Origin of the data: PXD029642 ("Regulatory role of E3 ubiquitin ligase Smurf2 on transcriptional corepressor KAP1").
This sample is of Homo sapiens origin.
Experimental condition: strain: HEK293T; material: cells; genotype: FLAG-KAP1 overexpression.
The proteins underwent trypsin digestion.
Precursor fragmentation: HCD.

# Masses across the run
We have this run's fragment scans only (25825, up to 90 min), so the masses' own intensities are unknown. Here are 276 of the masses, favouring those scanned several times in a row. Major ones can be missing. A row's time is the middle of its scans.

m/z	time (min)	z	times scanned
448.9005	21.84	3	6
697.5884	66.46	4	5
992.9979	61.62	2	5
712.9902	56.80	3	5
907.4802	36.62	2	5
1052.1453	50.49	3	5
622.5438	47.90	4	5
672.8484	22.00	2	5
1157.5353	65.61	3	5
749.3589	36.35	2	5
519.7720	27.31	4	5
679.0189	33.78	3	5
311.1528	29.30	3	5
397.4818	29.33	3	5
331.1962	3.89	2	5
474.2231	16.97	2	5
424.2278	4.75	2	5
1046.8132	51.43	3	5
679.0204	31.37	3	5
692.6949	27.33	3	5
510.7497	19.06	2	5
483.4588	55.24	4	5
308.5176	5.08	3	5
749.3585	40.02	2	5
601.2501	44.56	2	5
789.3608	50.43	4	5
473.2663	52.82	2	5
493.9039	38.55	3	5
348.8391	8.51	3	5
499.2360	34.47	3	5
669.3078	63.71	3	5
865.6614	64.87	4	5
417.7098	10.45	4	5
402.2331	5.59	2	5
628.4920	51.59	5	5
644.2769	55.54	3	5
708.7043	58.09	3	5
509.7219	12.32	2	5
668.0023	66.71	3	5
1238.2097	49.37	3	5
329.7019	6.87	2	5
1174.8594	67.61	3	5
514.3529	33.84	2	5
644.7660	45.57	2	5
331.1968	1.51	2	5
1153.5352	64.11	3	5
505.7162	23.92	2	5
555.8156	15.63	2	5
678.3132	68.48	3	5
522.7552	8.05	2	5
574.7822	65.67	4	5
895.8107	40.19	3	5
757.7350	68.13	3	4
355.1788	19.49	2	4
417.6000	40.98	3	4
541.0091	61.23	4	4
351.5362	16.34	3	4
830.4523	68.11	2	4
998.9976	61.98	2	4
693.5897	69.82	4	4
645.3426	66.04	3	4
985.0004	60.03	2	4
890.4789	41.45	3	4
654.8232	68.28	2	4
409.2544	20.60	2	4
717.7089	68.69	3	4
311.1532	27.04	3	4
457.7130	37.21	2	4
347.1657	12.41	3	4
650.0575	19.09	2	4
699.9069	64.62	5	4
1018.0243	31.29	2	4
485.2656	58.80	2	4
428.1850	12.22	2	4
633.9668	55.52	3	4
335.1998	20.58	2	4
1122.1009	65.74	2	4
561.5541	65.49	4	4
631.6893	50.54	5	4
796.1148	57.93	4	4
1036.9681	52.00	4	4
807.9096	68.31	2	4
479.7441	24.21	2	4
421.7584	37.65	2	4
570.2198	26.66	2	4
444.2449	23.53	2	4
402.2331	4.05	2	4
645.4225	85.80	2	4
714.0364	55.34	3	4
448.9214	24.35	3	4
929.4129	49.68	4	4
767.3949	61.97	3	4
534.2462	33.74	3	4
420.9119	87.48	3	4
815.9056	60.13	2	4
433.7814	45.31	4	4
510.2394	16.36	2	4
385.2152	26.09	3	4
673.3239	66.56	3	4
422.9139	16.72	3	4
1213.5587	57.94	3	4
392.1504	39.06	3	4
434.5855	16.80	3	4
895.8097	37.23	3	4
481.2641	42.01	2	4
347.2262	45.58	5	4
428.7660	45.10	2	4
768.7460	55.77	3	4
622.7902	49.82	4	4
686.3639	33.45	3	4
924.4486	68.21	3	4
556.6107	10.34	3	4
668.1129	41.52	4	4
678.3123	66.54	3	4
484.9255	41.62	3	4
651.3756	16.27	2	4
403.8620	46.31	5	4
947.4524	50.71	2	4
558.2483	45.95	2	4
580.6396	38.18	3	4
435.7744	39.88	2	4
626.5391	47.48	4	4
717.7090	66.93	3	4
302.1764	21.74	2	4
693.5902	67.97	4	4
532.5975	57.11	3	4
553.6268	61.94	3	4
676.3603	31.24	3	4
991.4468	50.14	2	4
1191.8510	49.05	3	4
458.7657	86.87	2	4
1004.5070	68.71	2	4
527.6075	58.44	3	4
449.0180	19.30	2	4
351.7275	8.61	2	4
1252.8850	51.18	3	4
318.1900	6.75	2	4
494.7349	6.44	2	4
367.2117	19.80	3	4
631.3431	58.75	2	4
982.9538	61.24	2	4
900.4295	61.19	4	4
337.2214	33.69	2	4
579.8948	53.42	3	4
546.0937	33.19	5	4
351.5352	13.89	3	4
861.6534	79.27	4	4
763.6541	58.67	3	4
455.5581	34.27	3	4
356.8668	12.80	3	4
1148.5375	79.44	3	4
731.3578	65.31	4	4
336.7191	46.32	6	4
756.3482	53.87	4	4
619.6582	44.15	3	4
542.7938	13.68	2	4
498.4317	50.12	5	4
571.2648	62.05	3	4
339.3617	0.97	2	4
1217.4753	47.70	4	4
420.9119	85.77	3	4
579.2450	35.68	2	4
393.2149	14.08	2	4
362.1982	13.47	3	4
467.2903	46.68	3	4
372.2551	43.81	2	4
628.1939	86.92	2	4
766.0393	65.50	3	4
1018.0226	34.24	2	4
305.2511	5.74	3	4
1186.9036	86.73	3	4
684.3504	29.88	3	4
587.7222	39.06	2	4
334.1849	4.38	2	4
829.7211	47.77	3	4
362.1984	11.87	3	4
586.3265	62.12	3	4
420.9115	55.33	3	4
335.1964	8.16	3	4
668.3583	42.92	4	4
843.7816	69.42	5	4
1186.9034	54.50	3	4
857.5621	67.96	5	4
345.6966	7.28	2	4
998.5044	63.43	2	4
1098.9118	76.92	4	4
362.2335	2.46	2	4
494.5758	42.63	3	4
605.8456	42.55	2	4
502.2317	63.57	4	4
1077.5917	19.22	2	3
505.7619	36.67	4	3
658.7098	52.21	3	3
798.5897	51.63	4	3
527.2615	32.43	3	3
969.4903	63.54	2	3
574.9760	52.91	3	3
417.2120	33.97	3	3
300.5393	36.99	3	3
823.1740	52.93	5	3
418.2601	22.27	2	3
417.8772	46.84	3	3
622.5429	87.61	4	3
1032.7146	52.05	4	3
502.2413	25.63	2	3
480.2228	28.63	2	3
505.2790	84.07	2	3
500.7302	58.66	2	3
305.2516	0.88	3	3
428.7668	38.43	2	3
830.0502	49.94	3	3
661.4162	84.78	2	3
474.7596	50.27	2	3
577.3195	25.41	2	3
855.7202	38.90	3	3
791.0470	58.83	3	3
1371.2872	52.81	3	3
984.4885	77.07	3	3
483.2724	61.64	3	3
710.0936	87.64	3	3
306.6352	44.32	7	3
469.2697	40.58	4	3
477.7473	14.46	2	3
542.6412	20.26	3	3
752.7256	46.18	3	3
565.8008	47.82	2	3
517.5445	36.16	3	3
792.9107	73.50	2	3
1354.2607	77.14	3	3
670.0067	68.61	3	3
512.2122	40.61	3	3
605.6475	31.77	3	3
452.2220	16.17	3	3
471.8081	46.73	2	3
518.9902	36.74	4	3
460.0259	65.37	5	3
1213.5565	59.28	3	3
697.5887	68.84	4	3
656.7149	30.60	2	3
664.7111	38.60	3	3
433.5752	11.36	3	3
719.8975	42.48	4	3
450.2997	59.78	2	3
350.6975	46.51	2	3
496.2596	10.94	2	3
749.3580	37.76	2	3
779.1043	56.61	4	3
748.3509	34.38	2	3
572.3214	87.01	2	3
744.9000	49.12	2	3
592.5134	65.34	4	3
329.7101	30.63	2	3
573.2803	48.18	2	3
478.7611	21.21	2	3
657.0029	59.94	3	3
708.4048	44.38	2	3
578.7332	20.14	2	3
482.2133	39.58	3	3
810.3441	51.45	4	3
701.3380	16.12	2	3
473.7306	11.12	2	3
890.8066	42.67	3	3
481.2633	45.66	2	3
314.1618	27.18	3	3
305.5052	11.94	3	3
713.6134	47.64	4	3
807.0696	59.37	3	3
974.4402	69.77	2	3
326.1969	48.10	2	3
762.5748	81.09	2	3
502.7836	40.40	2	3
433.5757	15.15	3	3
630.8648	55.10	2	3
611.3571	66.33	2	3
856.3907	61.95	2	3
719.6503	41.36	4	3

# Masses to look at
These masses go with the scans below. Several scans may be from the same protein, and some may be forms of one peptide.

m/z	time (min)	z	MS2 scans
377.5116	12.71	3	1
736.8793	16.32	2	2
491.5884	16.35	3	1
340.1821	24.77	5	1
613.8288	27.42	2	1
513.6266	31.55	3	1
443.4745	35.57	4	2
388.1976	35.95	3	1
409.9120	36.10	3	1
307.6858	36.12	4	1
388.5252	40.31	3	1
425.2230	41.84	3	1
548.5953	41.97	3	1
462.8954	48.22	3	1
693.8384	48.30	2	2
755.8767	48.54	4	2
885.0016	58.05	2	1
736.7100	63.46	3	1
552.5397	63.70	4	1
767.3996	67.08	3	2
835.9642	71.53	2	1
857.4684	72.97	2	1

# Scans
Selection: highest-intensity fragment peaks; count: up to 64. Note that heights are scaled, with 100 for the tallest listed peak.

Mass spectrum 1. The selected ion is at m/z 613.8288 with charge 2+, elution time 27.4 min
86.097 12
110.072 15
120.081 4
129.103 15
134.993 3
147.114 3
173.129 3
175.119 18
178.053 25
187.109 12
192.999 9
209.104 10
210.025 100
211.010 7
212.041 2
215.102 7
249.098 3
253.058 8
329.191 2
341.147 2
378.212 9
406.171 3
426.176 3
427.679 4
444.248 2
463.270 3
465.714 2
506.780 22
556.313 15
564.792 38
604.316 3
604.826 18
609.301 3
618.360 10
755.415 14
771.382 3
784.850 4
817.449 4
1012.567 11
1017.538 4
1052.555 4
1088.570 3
Assignment: DVSGLHSKLDR
Probability: 0.99
Alternatives: none
From: Kinesin-like protein KIF11 (KIF11, P52732)
Fragment ions:
175.119 → y1+
618.360 → y5+
755.415 → y6+
378.212 → y6++
463.270 → y8++
1012.567 → y9+
506.780 → y9++
556.313 → y10++
215.102 → b2+
609.301 → b6+
1052.555 → b10+
341.147 → b4-H2O+
187.109 → a2+
604.826 → precursor-H2O++
444.248 → int SKLD
86.097 → imm. L/I
110.072 → imm. H

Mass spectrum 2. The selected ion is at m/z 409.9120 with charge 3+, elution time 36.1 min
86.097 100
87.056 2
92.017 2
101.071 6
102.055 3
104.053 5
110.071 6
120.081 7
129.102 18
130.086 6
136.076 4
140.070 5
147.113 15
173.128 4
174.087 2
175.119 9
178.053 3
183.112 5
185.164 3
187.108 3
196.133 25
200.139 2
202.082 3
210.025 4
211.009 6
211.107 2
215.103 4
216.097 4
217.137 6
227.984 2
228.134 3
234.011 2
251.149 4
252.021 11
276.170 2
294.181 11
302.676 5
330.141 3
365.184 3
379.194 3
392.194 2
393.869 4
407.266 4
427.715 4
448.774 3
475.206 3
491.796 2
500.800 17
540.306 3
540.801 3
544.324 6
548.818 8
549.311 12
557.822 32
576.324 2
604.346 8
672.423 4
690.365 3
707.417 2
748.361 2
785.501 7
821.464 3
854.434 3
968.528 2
Assignment: INSQLKHIFK
Probability: 0.99
Alternatives: none
From: Kinesin-like protein KIF11 (KIF11, P52732)
Fragment ions:
147.113 → y1+
294.181 → y2+
407.266 → y3+
544.324 → y4+
672.423 → y5+
785.501 → y6+
500.800 → y8++
557.822 → y9++
228.134 → b2+
821.464 → b7+
129.102 → y1-H2O+
130.086 → y1-NH3+
276.170 → y2-H2O+
448.774 → y7-NH3++
491.796 → y8-H2O++
548.818 → y9-H2O++
549.311 → y9-NH3++
211.107 → b2-NH3+
200.139 → a2+
174.087 → int NS-CO
202.082 → int NS
216.097 → int SQ
251.149 → int HI
330.141 → int NSQ
86.097 → imm. L/I
87.056 → imm. N
101.071 → imm. Q
110.071 → imm. H
120.081 → imm. F

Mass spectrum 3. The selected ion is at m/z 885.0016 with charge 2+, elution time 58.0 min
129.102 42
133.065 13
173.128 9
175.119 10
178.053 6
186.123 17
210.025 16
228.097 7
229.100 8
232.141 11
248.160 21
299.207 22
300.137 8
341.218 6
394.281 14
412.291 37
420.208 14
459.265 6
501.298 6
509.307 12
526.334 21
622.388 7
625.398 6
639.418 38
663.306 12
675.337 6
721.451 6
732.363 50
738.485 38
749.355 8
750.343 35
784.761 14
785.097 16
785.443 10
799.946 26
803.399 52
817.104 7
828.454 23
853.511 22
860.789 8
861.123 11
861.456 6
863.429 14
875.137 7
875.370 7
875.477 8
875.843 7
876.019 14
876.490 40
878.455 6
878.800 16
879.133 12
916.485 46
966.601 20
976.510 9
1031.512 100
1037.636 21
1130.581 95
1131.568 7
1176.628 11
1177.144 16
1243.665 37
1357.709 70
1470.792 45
Assignment: IGKLNLVDLAGSENIGR
Probability: 0.99
Alternatives: none
From: Kinesin-like protein KIF11 (KIF11, P52732)
Fragment ions:
175.119 → y1+
232.141 → y2+
459.265 → y4+
675.337 → y6+
732.363 → y7+
803.399 → y8+
916.485 → y9+
1031.512 → y10+
1130.581 → y11+
1243.665 → y12+
1357.709 → y13+
1470.792 → y14+
799.946 → y15++
828.454 → y16++
299.207 → b3+
412.291 → b4+
526.334 → b5+
639.418 → b6+
738.485 → b7+
853.511 → b8+
966.601 → b9+
1037.636 → b10+
394.281 → b4-H2O+
509.307 → b5-NH3+
622.388 → b6-NH3+
876.490 → precursor-NH3++
186.123 → int GK
341.218 → int LNL

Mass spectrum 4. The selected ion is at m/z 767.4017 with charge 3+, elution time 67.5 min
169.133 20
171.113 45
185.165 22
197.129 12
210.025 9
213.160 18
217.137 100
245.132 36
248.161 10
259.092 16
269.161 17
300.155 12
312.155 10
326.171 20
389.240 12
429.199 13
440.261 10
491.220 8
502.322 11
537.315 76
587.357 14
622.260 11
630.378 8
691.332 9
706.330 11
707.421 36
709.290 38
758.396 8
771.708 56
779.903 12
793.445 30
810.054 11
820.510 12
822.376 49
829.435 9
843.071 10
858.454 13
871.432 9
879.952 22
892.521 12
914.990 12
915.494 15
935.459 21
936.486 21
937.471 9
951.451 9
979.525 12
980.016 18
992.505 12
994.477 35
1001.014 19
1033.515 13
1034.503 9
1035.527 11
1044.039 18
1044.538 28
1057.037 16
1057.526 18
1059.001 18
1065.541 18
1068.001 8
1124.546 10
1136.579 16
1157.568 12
Assignment: GLEEITVHNK[Carbamyl]DEVYQILEK
Probability: 0.85
Alternatives: other, probability 0.15
From: Kinesin-like protein KIF11 (KIF11, P52732)
Fragment ions:
389.240 → y3+
502.322 → y4+
630.378 → y5+
793.445 → y6+
892.521 → y7+
1136.579 → y9+
779.903 → y12++
829.435 → y13++
879.952 → y14++
936.486 → y15++
1001.014 → y16++
1065.541 → y17++
171.113 → b2+
300.155 → b3+
429.199 → b4+
871.432 → y14-NH3++
992.505 → y16-NH3++
1057.037 → y17-NH3++

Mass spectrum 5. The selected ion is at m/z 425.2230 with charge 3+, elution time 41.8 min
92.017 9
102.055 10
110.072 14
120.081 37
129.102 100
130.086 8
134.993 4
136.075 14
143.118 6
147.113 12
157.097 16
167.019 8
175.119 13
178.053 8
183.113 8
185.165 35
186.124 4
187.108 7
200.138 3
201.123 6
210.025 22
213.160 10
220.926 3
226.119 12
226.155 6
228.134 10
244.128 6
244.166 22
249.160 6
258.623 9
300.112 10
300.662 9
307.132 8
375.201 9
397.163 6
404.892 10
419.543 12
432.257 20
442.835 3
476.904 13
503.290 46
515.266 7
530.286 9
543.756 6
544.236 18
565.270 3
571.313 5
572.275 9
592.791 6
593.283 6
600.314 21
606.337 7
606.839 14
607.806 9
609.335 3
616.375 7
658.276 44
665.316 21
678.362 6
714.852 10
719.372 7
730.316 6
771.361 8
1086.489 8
Assignment: C[Pyro-carbamidomethyl]RPFNLAERK
Probability: 0.75
Alternatives: other, probability 0.25
From: Kinesin-like protein KIF11 (KIF11, P52732), if the peptide is right
Fragment ions:
147.113 → y1+
432.257 → y3+
503.290 → y4+
616.375 → y5+
300.112 → b2+
397.163 → b3+
544.236 → b4+
658.276 → b5+
771.361 → b6+
129.102 → y1-H2O+
130.086 → y1-NH3+
419.543 → precursor-NH3+++
375.201 → int FNL
102.055 → imm. E
120.081 → imm. F

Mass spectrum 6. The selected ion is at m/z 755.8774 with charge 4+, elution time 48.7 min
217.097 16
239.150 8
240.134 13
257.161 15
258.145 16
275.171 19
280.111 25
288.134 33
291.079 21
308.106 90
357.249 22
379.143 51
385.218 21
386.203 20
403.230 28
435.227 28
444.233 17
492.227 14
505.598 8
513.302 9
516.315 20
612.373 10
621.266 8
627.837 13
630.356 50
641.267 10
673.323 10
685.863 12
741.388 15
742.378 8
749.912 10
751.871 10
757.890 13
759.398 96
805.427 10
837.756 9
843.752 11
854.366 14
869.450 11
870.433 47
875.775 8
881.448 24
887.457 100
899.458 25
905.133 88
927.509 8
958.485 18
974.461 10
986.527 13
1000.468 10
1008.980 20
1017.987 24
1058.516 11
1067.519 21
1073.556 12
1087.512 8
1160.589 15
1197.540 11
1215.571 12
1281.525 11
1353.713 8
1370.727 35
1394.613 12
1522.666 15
Assignment: FC[Carbamidomethyl]ALEEKC[Carbamidomethyl]ENIQKPLSSVQENIQQK
Probability: 0.99
Alternatives: none
From: Kinesin-like protein KIF11 (KIF11, P52732)
Fragment ions:
275.171 → y2+
403.230 → y3+
516.315 → y4+
630.356 → y5+
759.398 → y6+
887.457 → y7+
444.233 → y7++
986.527 → y8+
1073.556 → y9+
1160.589 → y10+
1370.727 → y12+
685.863 → y12++
749.912 → y13++
927.509 → y16++
843.752 → y21+++
881.448 → y22+++
905.133 → y23+++
308.106 → b2+
379.143 → b3+
492.227 → b4+
621.266 → b5+
1281.525 → b10+
641.267 → b10++
1394.613 → b11+
1522.666 → b12+
974.461 → b16++
1017.987 → b17++
1067.519 → b18++
257.161 → y2-H2O+
258.145 → y2-NH3+
385.218 → y3-H2O+
386.203 → y3-NH3+
741.388 → y6-H2O+
742.378 → y6-NH3+
869.450 → y7-H2O+
870.433 → y7-NH3+
435.227 → y7-H2O++
805.427 → y14-NH3++
1008.980 → b17-H2O++
1058.516 → b18-H2O++
280.111 → a2+

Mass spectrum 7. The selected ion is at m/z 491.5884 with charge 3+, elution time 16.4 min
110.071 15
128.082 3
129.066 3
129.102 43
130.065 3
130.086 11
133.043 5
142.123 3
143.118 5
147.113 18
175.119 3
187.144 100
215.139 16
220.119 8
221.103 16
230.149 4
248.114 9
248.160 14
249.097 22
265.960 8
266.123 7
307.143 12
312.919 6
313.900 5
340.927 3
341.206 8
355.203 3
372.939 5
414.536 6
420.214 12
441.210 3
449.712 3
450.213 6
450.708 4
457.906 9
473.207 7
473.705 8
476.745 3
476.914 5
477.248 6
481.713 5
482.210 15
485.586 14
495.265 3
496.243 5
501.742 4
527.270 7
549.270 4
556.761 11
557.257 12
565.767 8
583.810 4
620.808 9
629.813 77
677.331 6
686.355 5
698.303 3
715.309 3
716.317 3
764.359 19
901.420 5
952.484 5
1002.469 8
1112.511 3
Assignment: TIKQTHSQELC[Carbamidomethyl]K
Probability: 0.99
Alternatives: none
From: Kinesin-like protein KIF11 (KIF11, P52732)
Fragment ions:
147.113 → y1+
307.143 → y2+
549.270 → y4+
677.331 → y5+
764.359 → y6+
901.420 → y7+
1002.469 → y8+
501.742 → y8++
565.767 → y9++
629.813 → y10++
420.214 → y10+++
686.355 → y11++
457.906 → y11+++
215.139 → b2+
355.203 → b6++
527.270 → b9++
583.810 → b10++
129.102 → y1-H2O+
130.086 → y1-NH3+
1112.511 → y9-H2O+
556.761 → y9-H2O++
557.257 → y9-NH3++
620.808 → y10-H2O++
187.144 → a2+
485.586 → precursor-H2O+++
495.265 → int KQTH
110.071 → imm. H
133.043 → imm. C(cam)

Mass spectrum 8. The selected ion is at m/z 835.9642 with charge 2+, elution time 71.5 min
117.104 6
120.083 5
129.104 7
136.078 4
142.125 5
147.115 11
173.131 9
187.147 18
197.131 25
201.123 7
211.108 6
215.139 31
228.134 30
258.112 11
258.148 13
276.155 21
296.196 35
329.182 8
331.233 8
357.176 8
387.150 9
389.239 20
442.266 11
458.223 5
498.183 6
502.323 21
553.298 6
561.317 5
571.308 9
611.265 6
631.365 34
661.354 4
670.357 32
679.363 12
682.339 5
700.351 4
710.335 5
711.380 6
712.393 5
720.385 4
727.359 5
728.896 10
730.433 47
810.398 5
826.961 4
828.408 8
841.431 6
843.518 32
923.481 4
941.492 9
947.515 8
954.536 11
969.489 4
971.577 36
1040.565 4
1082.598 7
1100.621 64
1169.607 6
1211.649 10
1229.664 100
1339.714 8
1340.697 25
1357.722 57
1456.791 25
Assignment: LTVQEEQIVELIEK
Probability: 0.99
Alternatives: none
From: Kinesin-like protein KIF11 (KIF11, P52732)
Fragment ions:
147.115 → y1+
276.155 → y2+
389.239 → y3+
502.323 → y4+
631.365 → y5+
730.433 → y6+
843.518 → y7+
971.577 → y8+
1100.621 → y9+
1229.664 → y10+
1357.722 → y11+
679.363 → y11++
1456.791 → y12+
728.896 → y12++
215.139 → b2+
442.266 → b4+
571.308 → b5+
700.351 → b6+
828.408 → b7+
941.492 → b8+
1040.565 → b9+
1169.607 → b10+
1211.649 → y10-H2O+
1339.714 → y11-H2O+
1340.697 → y11-NH3+
670.357 → y11-H2O++
720.385 → y12-NH3++
296.196 → b3-H2O+
553.298 → b5-H2O+
682.339 → b6-H2O+
810.398 → b7-H2O+
923.481 → b8-H2O+
187.147 → a2+
826.961 → precursor-H2O++
201.123 → int TV
228.134 → int VQ
329.182 → int TVQ
357.176 → int VQE
387.150 → int QEE
458.223 → int TVQE

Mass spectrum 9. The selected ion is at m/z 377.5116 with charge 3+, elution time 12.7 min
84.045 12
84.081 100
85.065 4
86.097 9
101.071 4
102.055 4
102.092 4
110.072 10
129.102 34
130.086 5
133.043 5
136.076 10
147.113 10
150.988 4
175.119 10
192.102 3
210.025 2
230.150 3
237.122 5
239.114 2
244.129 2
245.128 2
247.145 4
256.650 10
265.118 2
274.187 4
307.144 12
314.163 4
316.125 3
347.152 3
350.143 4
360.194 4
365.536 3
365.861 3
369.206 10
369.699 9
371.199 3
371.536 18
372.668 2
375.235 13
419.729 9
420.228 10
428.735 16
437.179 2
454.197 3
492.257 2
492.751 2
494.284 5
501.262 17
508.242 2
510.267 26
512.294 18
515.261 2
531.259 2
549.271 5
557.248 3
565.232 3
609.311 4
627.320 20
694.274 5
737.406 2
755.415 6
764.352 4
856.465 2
Relative to scan 7, this peptide measures about 342.23 Da lighter. Recurring here: scan 7's y1+, y2+, y4+ and y6+.
Assignment: QTHSQELC[Carbamidomethyl]K
Probability: 0.99
Alternatives: none
From: Kinesin-like protein KIF11 (KIF11, P52732)
Fragment ions:
147.113 → y1+
307.144 → y2+
420.228 → y3+
549.271 → y4+
764.352 → y6+
454.197 → b4+
129.102 → y1-H2O+
130.086 → y1-NH3+
531.259 → y4-H2O+
350.143 → b3-NH3+
437.179 → b4-NH3+
565.232 → b5-NH3+
694.274 → b6-NH3+
347.152 → b6-H2O++
101.071 → a1+
84.045 → imm. E-H2O
84.081 → imm. K-NH3
86.097 → imm. L/I
102.055 → imm. E
110.072 → imm. H
133.043 → imm. C(cam)

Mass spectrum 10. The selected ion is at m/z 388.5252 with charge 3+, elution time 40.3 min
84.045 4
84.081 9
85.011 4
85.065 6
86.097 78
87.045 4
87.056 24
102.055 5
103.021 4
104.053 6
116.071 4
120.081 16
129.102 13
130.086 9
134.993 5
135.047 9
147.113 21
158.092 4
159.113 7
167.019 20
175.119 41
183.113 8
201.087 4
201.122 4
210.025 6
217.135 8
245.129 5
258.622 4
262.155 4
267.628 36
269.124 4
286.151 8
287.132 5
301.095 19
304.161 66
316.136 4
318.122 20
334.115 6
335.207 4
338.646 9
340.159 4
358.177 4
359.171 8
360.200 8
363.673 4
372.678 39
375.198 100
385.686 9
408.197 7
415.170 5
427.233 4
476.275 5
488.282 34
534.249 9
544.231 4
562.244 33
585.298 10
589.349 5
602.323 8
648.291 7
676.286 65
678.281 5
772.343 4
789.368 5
Assignment: C[Carbamidomethyl]R[Deamidated]PFNLAER
Probability: 0.90
Alternatives: none
From: Kinesin-like protein KIF11 (KIF11, P52732)
Fragment ions:
175.119 → y1+
304.161 → y2+
375.198 → y3+
488.282 → y4+
602.323 → y5+
318.122 → b2+
562.244 → b4+
676.286 → b5+
338.646 → b5++
789.368 → b6+
158.092 → y1-NH3+
286.151 → y2-H2O+
287.132 → y2-NH3+
585.298 → y5-NH3+
301.095 → b2-NH3+
544.231 → b4-H2O+
772.343 → b6-NH3+
534.249 → a4+
648.291 → a5+
201.087 → int AE
217.135 → int PF-CO
245.129 → int PF
359.171 → int PFN
84.045 → imm. E-H2O
86.097 → imm. L/I
87.056 → imm. N
102.055 → imm. E
120.081 → imm. F

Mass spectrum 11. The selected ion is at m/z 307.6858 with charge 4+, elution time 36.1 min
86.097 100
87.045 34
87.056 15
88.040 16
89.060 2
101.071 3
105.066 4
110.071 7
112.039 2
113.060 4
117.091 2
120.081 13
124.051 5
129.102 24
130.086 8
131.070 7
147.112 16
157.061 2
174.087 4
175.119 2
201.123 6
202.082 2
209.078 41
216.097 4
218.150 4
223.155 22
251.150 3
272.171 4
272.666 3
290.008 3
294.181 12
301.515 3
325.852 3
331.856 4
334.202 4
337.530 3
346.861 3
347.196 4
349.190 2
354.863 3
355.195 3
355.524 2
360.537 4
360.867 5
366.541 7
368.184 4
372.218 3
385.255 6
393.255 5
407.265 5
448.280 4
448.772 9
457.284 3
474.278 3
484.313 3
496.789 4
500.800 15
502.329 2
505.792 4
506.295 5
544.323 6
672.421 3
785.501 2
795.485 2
Same neutral mass as scan 2, at another charge and at about the same time. Recurring here: scan 2's y1+, y2+, y3+, y4+, y5+, y6+ and y8++.
Assignment: INSQLKHIFK
Probability: 0.99
Alternatives: none
From: Kinesin-like protein KIF11 (KIF11, P52732)
Fragment ions:
147.112 → y1+
294.181 → y2+
407.265 → y3+
544.323 → y4+
272.666 → y4++
672.421 → y5+
785.501 → y6+
393.255 → y6++
457.284 → y7++
500.800 → y8++
334.202 → y8+++
372.218 → y9+++
129.102 → y1-H2O+
130.086 → y1-NH3+
448.772 → y7-NH3++
174.087 → int NS-CO
202.082 → int NS
216.097 → int SQ
223.155 → int HI-CO
251.150 → int HI
86.097 → imm. L/I
87.056 → imm. N
101.071 → imm. Q
110.071 → imm. H
120.081 → imm. F

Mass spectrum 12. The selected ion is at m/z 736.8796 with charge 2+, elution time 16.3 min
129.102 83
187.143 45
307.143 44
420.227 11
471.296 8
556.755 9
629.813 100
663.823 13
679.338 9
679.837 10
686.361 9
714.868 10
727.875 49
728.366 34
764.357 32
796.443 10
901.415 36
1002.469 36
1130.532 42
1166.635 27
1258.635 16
Same neutral mass as scan 7, at another charge and at about the same time. Recurring here: that scan's y2+, y6+, y7+, y8+, y10++ and y11++.
Assignment: TIKQTHSQELC[Carbamidomethyl]K
Probability: 0.99
Alternatives: none
From: Kinesin-like protein KIF11 (KIF11, P52732)
Fragment ions:
307.143 → y2+
420.227 → y3+
764.357 → y6+
901.415 → y7+
1002.469 → y8+
1130.532 → y9+
1258.635 → y10+
629.813 → y10++
686.361 → y11++
471.296 → b4+
796.443 → b7+
1166.635 → b10+
663.823 → b11++
129.102 → y1-H2O+
556.755 → y9-H2O++
187.143 → a2+
727.875 → precursor-H2O++
728.366 → precursor-NH3++

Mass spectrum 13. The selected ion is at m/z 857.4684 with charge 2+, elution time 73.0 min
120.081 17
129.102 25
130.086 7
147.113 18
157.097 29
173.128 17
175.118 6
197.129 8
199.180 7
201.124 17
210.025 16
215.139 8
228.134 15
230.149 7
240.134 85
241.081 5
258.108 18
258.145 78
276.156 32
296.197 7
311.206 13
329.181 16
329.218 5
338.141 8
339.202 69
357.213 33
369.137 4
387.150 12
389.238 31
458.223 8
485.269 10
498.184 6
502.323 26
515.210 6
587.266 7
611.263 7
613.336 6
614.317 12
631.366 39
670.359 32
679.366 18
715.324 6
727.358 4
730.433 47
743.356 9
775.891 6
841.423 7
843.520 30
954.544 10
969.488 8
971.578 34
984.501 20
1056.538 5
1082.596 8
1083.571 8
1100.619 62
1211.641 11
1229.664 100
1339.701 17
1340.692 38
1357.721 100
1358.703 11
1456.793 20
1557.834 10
Against scan 8, the neutral mass is about 43.01 Da heavier. The peaks in common include that scan's y6+, y7+, y8+, y9+, y10+, y11+, y11++ and y12+. Shifted by that mass: scan 8's b2+ to 258.145, b4+ to 485.269, b5+ to 614.317, b6+ to 743.356, b8+ to 984.501.
Assignment: [Carbamyl]-LTVQEEQIVELIEK
Probability: 0.85
Alternatives: other, probability 0.15
From: Kinesin-like protein KIF11 (KIF11, P52732)
Fragment ions:
147.113 → y1+
276.156 → y2+
389.238 → y3+
502.323 → y4+
631.366 → y5+
730.433 → y6+
843.520 → y7+
971.578 → y8+
1100.619 → y9+
1229.664 → y10+
1357.721 → y11+
679.366 → y11++
1456.793 → y12+
1557.834 → y13+
157.097 → b1+
258.145 → b2+
357.213 → b3+
485.269 → b4+
614.317 → b5+
743.356 → b6+
984.501 → b8+
1083.571 → b9+
130.086 → y1-NH3+
954.544 → y8-NH3+
1211.641 → y10-H2O+
1339.701 → y11-H2O+
1340.692 → y11-NH3+
670.359 → y11-H2O++
240.134 → b2-H2O+
339.202 → b3-H2O+
129.102 → a1+
230.149 → a2+
329.218 → a3+
173.128 → int TV-CO
201.124 → int TV
228.134 → int VQ
258.108 → int QE
329.181 → int TVQ
387.150 → int QEE
458.223 → int TVQE
515.210 → int QEEQ

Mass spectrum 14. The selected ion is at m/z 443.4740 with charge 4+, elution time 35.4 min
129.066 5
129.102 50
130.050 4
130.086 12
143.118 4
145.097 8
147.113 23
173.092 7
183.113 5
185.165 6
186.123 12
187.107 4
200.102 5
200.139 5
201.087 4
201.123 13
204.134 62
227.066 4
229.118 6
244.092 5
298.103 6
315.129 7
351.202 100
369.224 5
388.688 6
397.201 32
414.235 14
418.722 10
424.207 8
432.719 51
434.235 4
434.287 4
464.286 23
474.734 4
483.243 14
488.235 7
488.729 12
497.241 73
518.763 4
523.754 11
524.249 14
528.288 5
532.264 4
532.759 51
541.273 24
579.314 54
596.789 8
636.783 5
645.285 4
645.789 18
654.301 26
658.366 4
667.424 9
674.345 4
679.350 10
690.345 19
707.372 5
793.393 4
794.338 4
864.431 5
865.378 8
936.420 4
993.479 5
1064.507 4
Assignment: KAVDQHNAEAQDIFGK
Probability: 0.99
Alternatives: none
From: Kinesin-like protein KIF11 (KIF11, P52732)
Fragment ions:
147.113 → y1+
204.134 → y2+
351.202 → y3+
464.286 → y4+
579.314 → y5+
707.372 → y6+
200.139 → b2+
414.235 → b4+
679.350 → b6+
793.393 → b7+
397.201 → b7++
864.431 → b8+
432.719 → b8++
993.479 → b9+
497.241 → b9++
1064.507 → b10+
532.759 → b10++
596.789 → b11++
654.301 → b12++
129.102 → y1-H2O+
130.086 → y1-NH3+
186.123 → y2-H2O+
187.107 → y2-NH3+
690.345 → y6-NH3+
183.113 → b2-NH3+
388.688 → b7-NH3++
424.207 → b8-NH3++
488.235 → b9-H2O++
488.729 → b9-NH3++
523.754 → b10-H2O++
524.249 → b10-NH3++
645.789 → b12-NH3++
173.092 → int AE-CO
200.102 → int AQ
201.087 → int AE
201.123 → int DI-CO
229.118 → int DI
244.092 → int DQ
315.129 → int NAE

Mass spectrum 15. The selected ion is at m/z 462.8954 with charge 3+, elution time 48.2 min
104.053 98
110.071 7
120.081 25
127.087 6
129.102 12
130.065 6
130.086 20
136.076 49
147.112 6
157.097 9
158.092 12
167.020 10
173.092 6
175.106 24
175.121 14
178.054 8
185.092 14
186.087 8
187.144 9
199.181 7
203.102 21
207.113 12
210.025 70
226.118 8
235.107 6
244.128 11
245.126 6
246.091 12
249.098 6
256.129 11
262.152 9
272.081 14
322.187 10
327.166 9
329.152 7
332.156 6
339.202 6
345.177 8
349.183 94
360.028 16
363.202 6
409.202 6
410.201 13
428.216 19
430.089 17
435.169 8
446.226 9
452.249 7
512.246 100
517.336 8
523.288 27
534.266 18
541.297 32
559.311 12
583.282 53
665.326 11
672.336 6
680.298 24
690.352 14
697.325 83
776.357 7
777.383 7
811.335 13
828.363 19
Assignment: TTAATLMNAYSSR
Probability: 0.99
Alternatives: none
From: Kinesin-like protein KIF11 (KIF11, P52732)
Fragment ions:
175.121 → y1+
262.152 → y2+
349.183 → y3+
512.246 → y4+
583.282 → y5+
697.325 → y6+
828.363 → y7+
203.102 → b2+
345.177 → b4+
446.226 → b5+
559.311 → b6+
690.352 → b7+
158.092 → y1-NH3+
245.126 → y2-NH3+
332.156 → y3-NH3+
680.298 → y6-NH3+
811.335 → y7-NH3+
185.092 → b2-H2O+
256.129 → b3-H2O+
327.166 → b4-H2O+
428.216 → b5-H2O+
541.297 → b6-H2O+
672.336 → b7-H2O+
175.106 → a2+
173.092 → int TA
186.087 → int NA
207.113 → int AY-CO
226.118 → int TAA-H2O
235.107 → int AY
244.128 → int TAA
246.091 → int MN
104.053 → imm. M
136.076 → imm. Y

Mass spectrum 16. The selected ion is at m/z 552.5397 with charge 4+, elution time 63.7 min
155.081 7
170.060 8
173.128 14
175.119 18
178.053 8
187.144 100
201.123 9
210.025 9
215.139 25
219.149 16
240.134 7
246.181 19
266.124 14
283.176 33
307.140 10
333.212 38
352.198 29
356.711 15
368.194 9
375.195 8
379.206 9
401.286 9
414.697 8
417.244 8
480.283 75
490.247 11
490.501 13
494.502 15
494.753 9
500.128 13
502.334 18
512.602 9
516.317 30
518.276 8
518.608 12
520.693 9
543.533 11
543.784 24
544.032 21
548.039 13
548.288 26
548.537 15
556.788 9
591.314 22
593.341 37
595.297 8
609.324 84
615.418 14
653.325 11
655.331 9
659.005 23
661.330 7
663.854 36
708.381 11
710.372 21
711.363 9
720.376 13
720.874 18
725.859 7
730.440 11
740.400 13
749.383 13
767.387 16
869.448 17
Assignment: TLHQIFEKLTDNGTEFSVK
Probability: 0.99
Alternatives: none
From: Kinesin-like protein KIF11 (KIF11, P52732)
Fragment ions:
246.181 → y2+
333.212 → y3+
480.283 → y4+
609.324 → y5+
710.372 → y6+
767.387 → y7+
215.139 → b2+
352.198 → b3+
593.341 → b5+
740.400 → b6+
869.448 → b7+
663.854 → b11++
720.874 → b12++
749.383 → b13++
591.314 → y5-H2O+
375.195 → y7-H2O++
661.330 → y12-NH3++
725.859 → y13-NH3++
655.331 → b11-NH3++
187.144 → a2+
548.039 → precursor-H2O++++
548.288 → precursor-NH3++++
266.124 → int HQ
379.206 → int LHQ
548.537 → precursor-NH3++++ 13C

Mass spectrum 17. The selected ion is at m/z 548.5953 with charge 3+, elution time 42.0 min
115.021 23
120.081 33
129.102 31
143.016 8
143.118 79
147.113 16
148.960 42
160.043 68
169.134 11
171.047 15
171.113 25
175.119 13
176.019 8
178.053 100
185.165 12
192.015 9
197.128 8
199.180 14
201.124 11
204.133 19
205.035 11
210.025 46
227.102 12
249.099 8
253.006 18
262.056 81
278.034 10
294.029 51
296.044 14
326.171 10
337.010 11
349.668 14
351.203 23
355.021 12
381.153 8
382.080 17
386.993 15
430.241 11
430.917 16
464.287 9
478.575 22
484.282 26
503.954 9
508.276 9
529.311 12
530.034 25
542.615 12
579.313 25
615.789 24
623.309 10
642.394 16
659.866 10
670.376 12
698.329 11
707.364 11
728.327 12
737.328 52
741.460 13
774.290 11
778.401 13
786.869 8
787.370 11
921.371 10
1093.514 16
Relative to scan 14, this peptide measures about 127.10 Da lighter. The peaks in common include that scan's y1+, y2+, y3+, y4+, y5+ and y6+. Shifted by that mass: scan 14's b8+ to 737.328 (b7+ here).
Assignment: AVDQHN[Deamidated]AEAQDIFGK
Probability: 0.90
Alternatives: none
From: Kinesin-like protein KIF11 (KIF11, P52732)
Fragment ions:
147.113 → y1+
204.133 → y2+
351.203 → y3+
464.287 → y4+
579.313 → y5+
707.364 → y6+
778.401 → y7+
1093.514 → y10+
615.789 → y11++
786.869 → y14++
171.113 → b2+
737.328 → b7+
129.102 → y1-H2O+
728.327 → y13-H2O++
143.118 → a2+
381.153 → int DQH
120.081 → imm. F
787.370 → y14++ 13C

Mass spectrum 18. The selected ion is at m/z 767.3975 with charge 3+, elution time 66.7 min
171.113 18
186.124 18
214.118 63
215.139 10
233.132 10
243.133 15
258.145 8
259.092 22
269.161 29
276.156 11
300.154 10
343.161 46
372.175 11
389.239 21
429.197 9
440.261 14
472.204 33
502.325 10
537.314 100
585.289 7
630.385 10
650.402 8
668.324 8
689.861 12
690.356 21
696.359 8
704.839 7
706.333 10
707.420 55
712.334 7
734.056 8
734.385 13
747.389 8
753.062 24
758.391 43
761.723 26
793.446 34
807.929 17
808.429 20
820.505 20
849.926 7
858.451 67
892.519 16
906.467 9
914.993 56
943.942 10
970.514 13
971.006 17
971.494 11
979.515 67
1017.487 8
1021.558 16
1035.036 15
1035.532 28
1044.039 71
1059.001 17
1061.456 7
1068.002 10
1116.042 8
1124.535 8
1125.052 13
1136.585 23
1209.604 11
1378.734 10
Same precursor as scan 4. A modification may sit on another residue here, which would move the fragments between the two sites. The peaks in common include scan 4's y3+, y4+, y5+, y6+, y7+ and y9+.
Assignment: [Carbamyl]-GLEEITVHNKDEVYQILEK
Probability: 0.80
Alternatives: other, probability 0.20
From: Kinesin-like protein KIF11 (KIF11, P52732), if the peptide is right
Fragment ions:
276.156 → y2+
389.239 → y3+
502.325 → y4+
630.385 → y5+
793.446 → y6+
892.519 → y7+
1021.558 → y8+
1136.585 → y9+
1378.734 → y11+
689.861 → y11++
758.391 → y12++
807.929 → y13++
858.451 → y14++
914.993 → y15++
979.515 → y16++
1044.039 → y17++
696.359 → y17+++
734.056 → y18+++
214.118 → b2+
343.161 → b3+
472.204 → b4+
585.289 → b5+
704.839 → b12++
258.145 → y2-H2O+
970.514 → y16-H2O++
971.006 → y16-NH3++
1035.036 → y17-H2O++
1035.532 → y17-NH3++
668.324 → b6-H2O+
186.124 → a2+
761.723 → precursor-NH3+++
215.139 → int IT
243.133 → int LE
259.092 → int EE
372.175 → int LEE
734.385 → y18+++ 13C
808.429 → y13++ 13C

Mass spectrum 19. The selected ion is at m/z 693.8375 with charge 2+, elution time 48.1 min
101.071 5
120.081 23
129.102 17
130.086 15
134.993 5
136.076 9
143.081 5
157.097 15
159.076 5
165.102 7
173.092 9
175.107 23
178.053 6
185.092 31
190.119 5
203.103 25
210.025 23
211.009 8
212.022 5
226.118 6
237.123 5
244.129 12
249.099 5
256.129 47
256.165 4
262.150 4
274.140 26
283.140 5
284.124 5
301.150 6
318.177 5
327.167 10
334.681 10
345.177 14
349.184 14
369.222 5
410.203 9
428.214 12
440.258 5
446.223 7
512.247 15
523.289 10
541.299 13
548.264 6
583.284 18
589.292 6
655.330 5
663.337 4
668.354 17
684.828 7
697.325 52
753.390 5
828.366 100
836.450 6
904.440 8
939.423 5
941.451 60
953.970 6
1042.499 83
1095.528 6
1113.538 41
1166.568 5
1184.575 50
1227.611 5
Same neutral mass as scan 15, at another charge and at about the same time. Recurring here: scan 15's b4+, b5+, y2+, y3+, y4+, y5+, y6+ and y7+.
Assignment: TTAATLMNAYSSR
Probability: 0.99
Alternatives: none
From: Kinesin-like protein KIF11 (KIF11, P52732)
Fragment ions:
262.150 → y2+
349.184 → y3+
512.247 → y4+
583.284 → y5+
697.325 → y6+
828.366 → y7+
941.451 → y8+
1042.499 → y9+
1113.538 → y10+
1184.575 → y11+
203.103 → b2+
274.140 → b3+
345.177 → b4+
446.223 → b5+
1095.528 → y10-H2O+
548.264 → y10-H2O++
1166.568 → y11-H2O+
185.092 → b2-H2O+
256.129 → b3-H2O+
327.167 → b4-H2O+
428.214 → b5-H2O+
541.299 → b6-H2O+
175.107 → a2+
684.828 → precursor-H2O++
143.081 → int AA
173.092 → int TA
226.118 → int TAA-H2O
244.129 → int TAA
136.076 → imm. Y

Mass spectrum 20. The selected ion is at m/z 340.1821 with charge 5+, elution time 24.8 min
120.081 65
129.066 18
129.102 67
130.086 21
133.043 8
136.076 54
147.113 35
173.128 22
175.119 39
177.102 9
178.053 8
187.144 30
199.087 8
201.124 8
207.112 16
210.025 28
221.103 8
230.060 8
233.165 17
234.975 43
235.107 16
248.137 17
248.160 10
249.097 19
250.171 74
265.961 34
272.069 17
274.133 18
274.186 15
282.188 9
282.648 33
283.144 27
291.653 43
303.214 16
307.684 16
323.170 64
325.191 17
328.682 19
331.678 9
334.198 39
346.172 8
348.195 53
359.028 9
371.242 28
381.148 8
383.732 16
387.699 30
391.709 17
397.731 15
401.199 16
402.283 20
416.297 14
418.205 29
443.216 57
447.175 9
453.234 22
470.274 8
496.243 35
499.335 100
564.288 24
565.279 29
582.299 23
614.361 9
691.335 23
Assignment: KASAHSIVEC[Carbamidomethyl]DPVRK
Probability: 0.99
Alternatives: none
From: Kinesin-like protein KIF11 (KIF11, P52732)
Fragment ions:
147.113 → y1+
303.214 → y2+
402.283 → y3+
499.335 → y4+
250.171 → y4++
614.361 → y5+
307.684 → y5++
387.699 → y6++
248.137 → b5++
582.299 → b6+
291.653 → b6++
348.195 → b7++
397.731 → b8++
129.102 → y1-H2O+
130.086 → y1-NH3+
443.216 → y7-H2O++
564.288 → b6-H2O+
282.648 → b6-H2O++
133.043 → imm. C(cam)

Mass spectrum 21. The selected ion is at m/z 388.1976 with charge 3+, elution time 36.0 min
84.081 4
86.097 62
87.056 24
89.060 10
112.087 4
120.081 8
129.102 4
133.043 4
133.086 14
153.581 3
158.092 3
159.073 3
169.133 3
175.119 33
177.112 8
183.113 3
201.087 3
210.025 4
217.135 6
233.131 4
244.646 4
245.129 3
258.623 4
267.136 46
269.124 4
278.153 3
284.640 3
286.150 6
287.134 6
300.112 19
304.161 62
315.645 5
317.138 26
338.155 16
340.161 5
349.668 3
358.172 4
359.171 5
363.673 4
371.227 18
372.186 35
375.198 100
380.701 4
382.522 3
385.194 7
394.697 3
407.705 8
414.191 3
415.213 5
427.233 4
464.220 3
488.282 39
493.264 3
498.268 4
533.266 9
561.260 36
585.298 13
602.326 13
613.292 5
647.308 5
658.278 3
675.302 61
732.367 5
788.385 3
Compared with scan 10, the neutral mass is about 0.98 Da lighter. The peaks in common include that scan's y1+, y2+, y3+, y4+ and y5+. Moved by the same mass, divided by the ion's charge: that scan's b2+ to 317.138, b4+ to 561.260, b5+ to 675.302, b5++ to 338.155, b6+ to 788.385.
Assignment: C[Carbamidomethyl]RPFNLAER
Probability: 0.99
Alternatives: none
From: Kinesin-like protein KIF11 (KIF11, P52732)
Fragment ions:
175.119 → y1+
304.161 → y2+
375.198 → y3+
488.282 → y4+
244.646 → y4++
602.326 → y5+
317.138 → b2+
159.073 → b2++
414.191 → b3+
561.260 → b4+
675.302 → b5+
338.155 → b5++
788.385 → b6+
394.697 → b6++
158.092 → y1-NH3+
286.150 → y2-H2O+
287.134 → y2-NH3+
358.172 → y3-NH3+
585.298 → y5-NH3+
732.367 → y6-NH3+
415.213 → y7-NH3++
493.264 → y8-NH3++
300.112 → b2-NH3+
658.278 → b5-NH3+
133.043 → a1+
533.266 → a4+
647.308 → a5+
382.522 → precursor-NH3+++
201.087 → int AE
217.135 → int PF-CO
245.129 → int PF
359.171 → int PFN
86.097 → imm. L/I
87.056 → imm. N
112.087 → imm. R-NH3
120.081 → imm. F

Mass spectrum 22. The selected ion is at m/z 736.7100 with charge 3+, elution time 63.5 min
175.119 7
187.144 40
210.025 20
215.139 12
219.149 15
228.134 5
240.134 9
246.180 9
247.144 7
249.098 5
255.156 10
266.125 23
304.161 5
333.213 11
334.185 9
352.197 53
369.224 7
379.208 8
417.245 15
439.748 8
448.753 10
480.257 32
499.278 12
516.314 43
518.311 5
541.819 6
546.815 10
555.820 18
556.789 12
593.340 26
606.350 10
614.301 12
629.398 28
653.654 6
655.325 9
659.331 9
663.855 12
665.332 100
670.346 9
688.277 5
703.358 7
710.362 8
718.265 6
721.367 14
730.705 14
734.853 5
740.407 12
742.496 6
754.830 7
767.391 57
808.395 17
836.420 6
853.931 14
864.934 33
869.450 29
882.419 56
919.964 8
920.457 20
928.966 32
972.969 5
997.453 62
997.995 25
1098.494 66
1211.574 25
Against scan 16, this peptide measures about 0.98 Da heavier. Recurring here: that scan's b5+, b6+, b7+, b11++, y2+, y3+, y6+ and y7+. Moved by the same mass, divided by the ion's charge: scan 16's b12++ to 721.367.
Assignment: TLHQIFEKLTDN[Deamidated]GTEFSVK
Probability: 0.99
Alternatives: none
From: Kinesin-like protein KIF11 (KIF11, P52732)
Fragment ions:
246.180 → y2+
333.213 → y3+
710.362 → y6+
767.391 → y7+
882.419 → y8+
997.453 → y9+
1098.494 → y10+
1211.574 → y11+
670.346 → y12++
734.853 → y13++
808.395 → y14++
928.966 → y16++
665.332 → y17+++
215.139 → b2+
352.197 → b3+
480.257 → b4+
593.340 → b5+
740.407 → b6+
869.450 → b7+
499.278 → b8++
555.820 → b9++
606.350 → b10++
663.855 → b11++
721.367 → b12++
864.934 → b15++
919.964 → y16-H2O++
920.457 → y16-NH3++
334.185 → b3-H2O+
546.815 → b9-H2O++
972.969 → b17-H2O++
187.144 → a2+
730.705 → precursor-H2O+++
266.125 → int HQ
379.208 → int LHQ

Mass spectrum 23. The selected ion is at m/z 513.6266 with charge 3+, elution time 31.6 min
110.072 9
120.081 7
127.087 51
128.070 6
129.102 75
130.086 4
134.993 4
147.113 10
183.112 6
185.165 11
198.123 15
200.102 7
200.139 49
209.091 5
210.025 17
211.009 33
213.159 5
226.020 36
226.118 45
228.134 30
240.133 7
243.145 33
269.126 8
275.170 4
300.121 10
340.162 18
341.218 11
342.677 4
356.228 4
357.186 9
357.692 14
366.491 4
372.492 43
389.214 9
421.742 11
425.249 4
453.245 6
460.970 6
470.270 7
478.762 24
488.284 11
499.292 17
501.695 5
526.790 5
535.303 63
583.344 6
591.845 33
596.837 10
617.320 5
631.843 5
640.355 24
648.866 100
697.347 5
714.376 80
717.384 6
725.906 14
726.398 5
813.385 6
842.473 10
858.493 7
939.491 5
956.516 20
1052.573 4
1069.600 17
Assignment: AK[Carbamyl]NILNKPEVNQK
Probability: 0.85
Alternatives: other, probability 0.15
From: Kinesin-like protein KIF11 (KIF11, P52732)
Fragment ions:
147.113 → y1+
275.170 → y2+
389.214 → y3+
488.284 → y4+
617.320 → y5+
714.376 → y6+
357.692 → y6++
842.473 → y7+
421.742 → y7++
956.516 → y8+
478.762 → y8++
1069.600 → y9+
535.303 → y9++
591.845 → y10++
648.866 → y11++
243.145 → b2+
357.186 → b3+
470.270 → b4+
129.102 → y1-H2O+
130.086 → y1-NH3+
697.347 → y6-NH3+
939.491 → y8-NH3+
1052.573 → y9-NH3+
526.790 → y9-NH3++
640.355 → y11-NH3++
725.906 → y12-NH3++
226.118 → b2-NH3+
340.162 → b3-NH3+
453.245 → b4-NH3+
200.139 → int NI-CO
228.134 → int NI
341.218 → int NIL
356.228 → int LNK

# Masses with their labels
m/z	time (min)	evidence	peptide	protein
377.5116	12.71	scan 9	QTHSQELC[Carbamidomethyl]K	KIF11
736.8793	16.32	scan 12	TIKQTHSQELC[Carbamidomethyl]K	KIF11
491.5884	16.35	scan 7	TIKQTHSQELC[Carbamidomethyl]K	KIF11
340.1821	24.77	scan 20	KASAHSIVEC[Carbamidomethyl]DPVRK	KIF11
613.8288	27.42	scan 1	DVSGLHSKLDR	KIF11
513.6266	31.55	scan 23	AK[Carbamyl]NILNKPEVNQK	KIF11
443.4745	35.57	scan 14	KAVDQHNAEAQDIFGK	KIF11
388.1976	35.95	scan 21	C[Carbamidomethyl]RPFNLAER	KIF11
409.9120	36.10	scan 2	INSQLKHIFK	KIF11
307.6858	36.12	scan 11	INSQLKHIFK	KIF11
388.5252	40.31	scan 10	C[Carbamidomethyl]R[Deamidated]PFNLAER	KIF11
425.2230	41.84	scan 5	C[Pyro-carbamidomethyl]RPFNLAERK (uncertain)	KIF11, if the peptide is right
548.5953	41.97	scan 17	AVDQHN[Deamidated]AEAQDIFGK	KIF11
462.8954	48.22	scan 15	TTAATLMNAYSSR	KIF11
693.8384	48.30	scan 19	TTAATLMNAYSSR	KIF11
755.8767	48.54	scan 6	FC[Carbamidomethyl]ALEEKC[Carbamidomethyl]ENIQKPLSSVQENIQQK	KIF11
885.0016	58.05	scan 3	IGKLNLVDLAGSENIGR	KIF11
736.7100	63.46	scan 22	TLHQIFEKLTDN[Deamidated]GTEFSVK	KIF11
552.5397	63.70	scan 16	TLHQIFEKLTDNGTEFSVK	KIF11
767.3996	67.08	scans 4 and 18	GLEEITVHNK[Carbamyl]DEVYQILEK	KIF11
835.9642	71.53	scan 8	LTVQEEQIVELIEK	KIF11
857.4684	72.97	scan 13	[Carbamyl]-LTVQEEQIVELIEK	KIF11

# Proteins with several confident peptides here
- Scans 1, 2, 3, 4, 6, 7, 8, 9, 10, 11, 12, 13, 14, 15, 16, 17, 19, 20, 21, 22 and 23: 15 peptides of Kinesin-like protein KIF11 (KIF11, P52732). These scans cover residues 25-48, 139-157, 198-216, 222-234, 258-274, 356-368, 412-425, 509-519, 521-536, 650-659, 713-724 and 733-757 of its 1056 residues. Scans 5 and 18 may belong here too.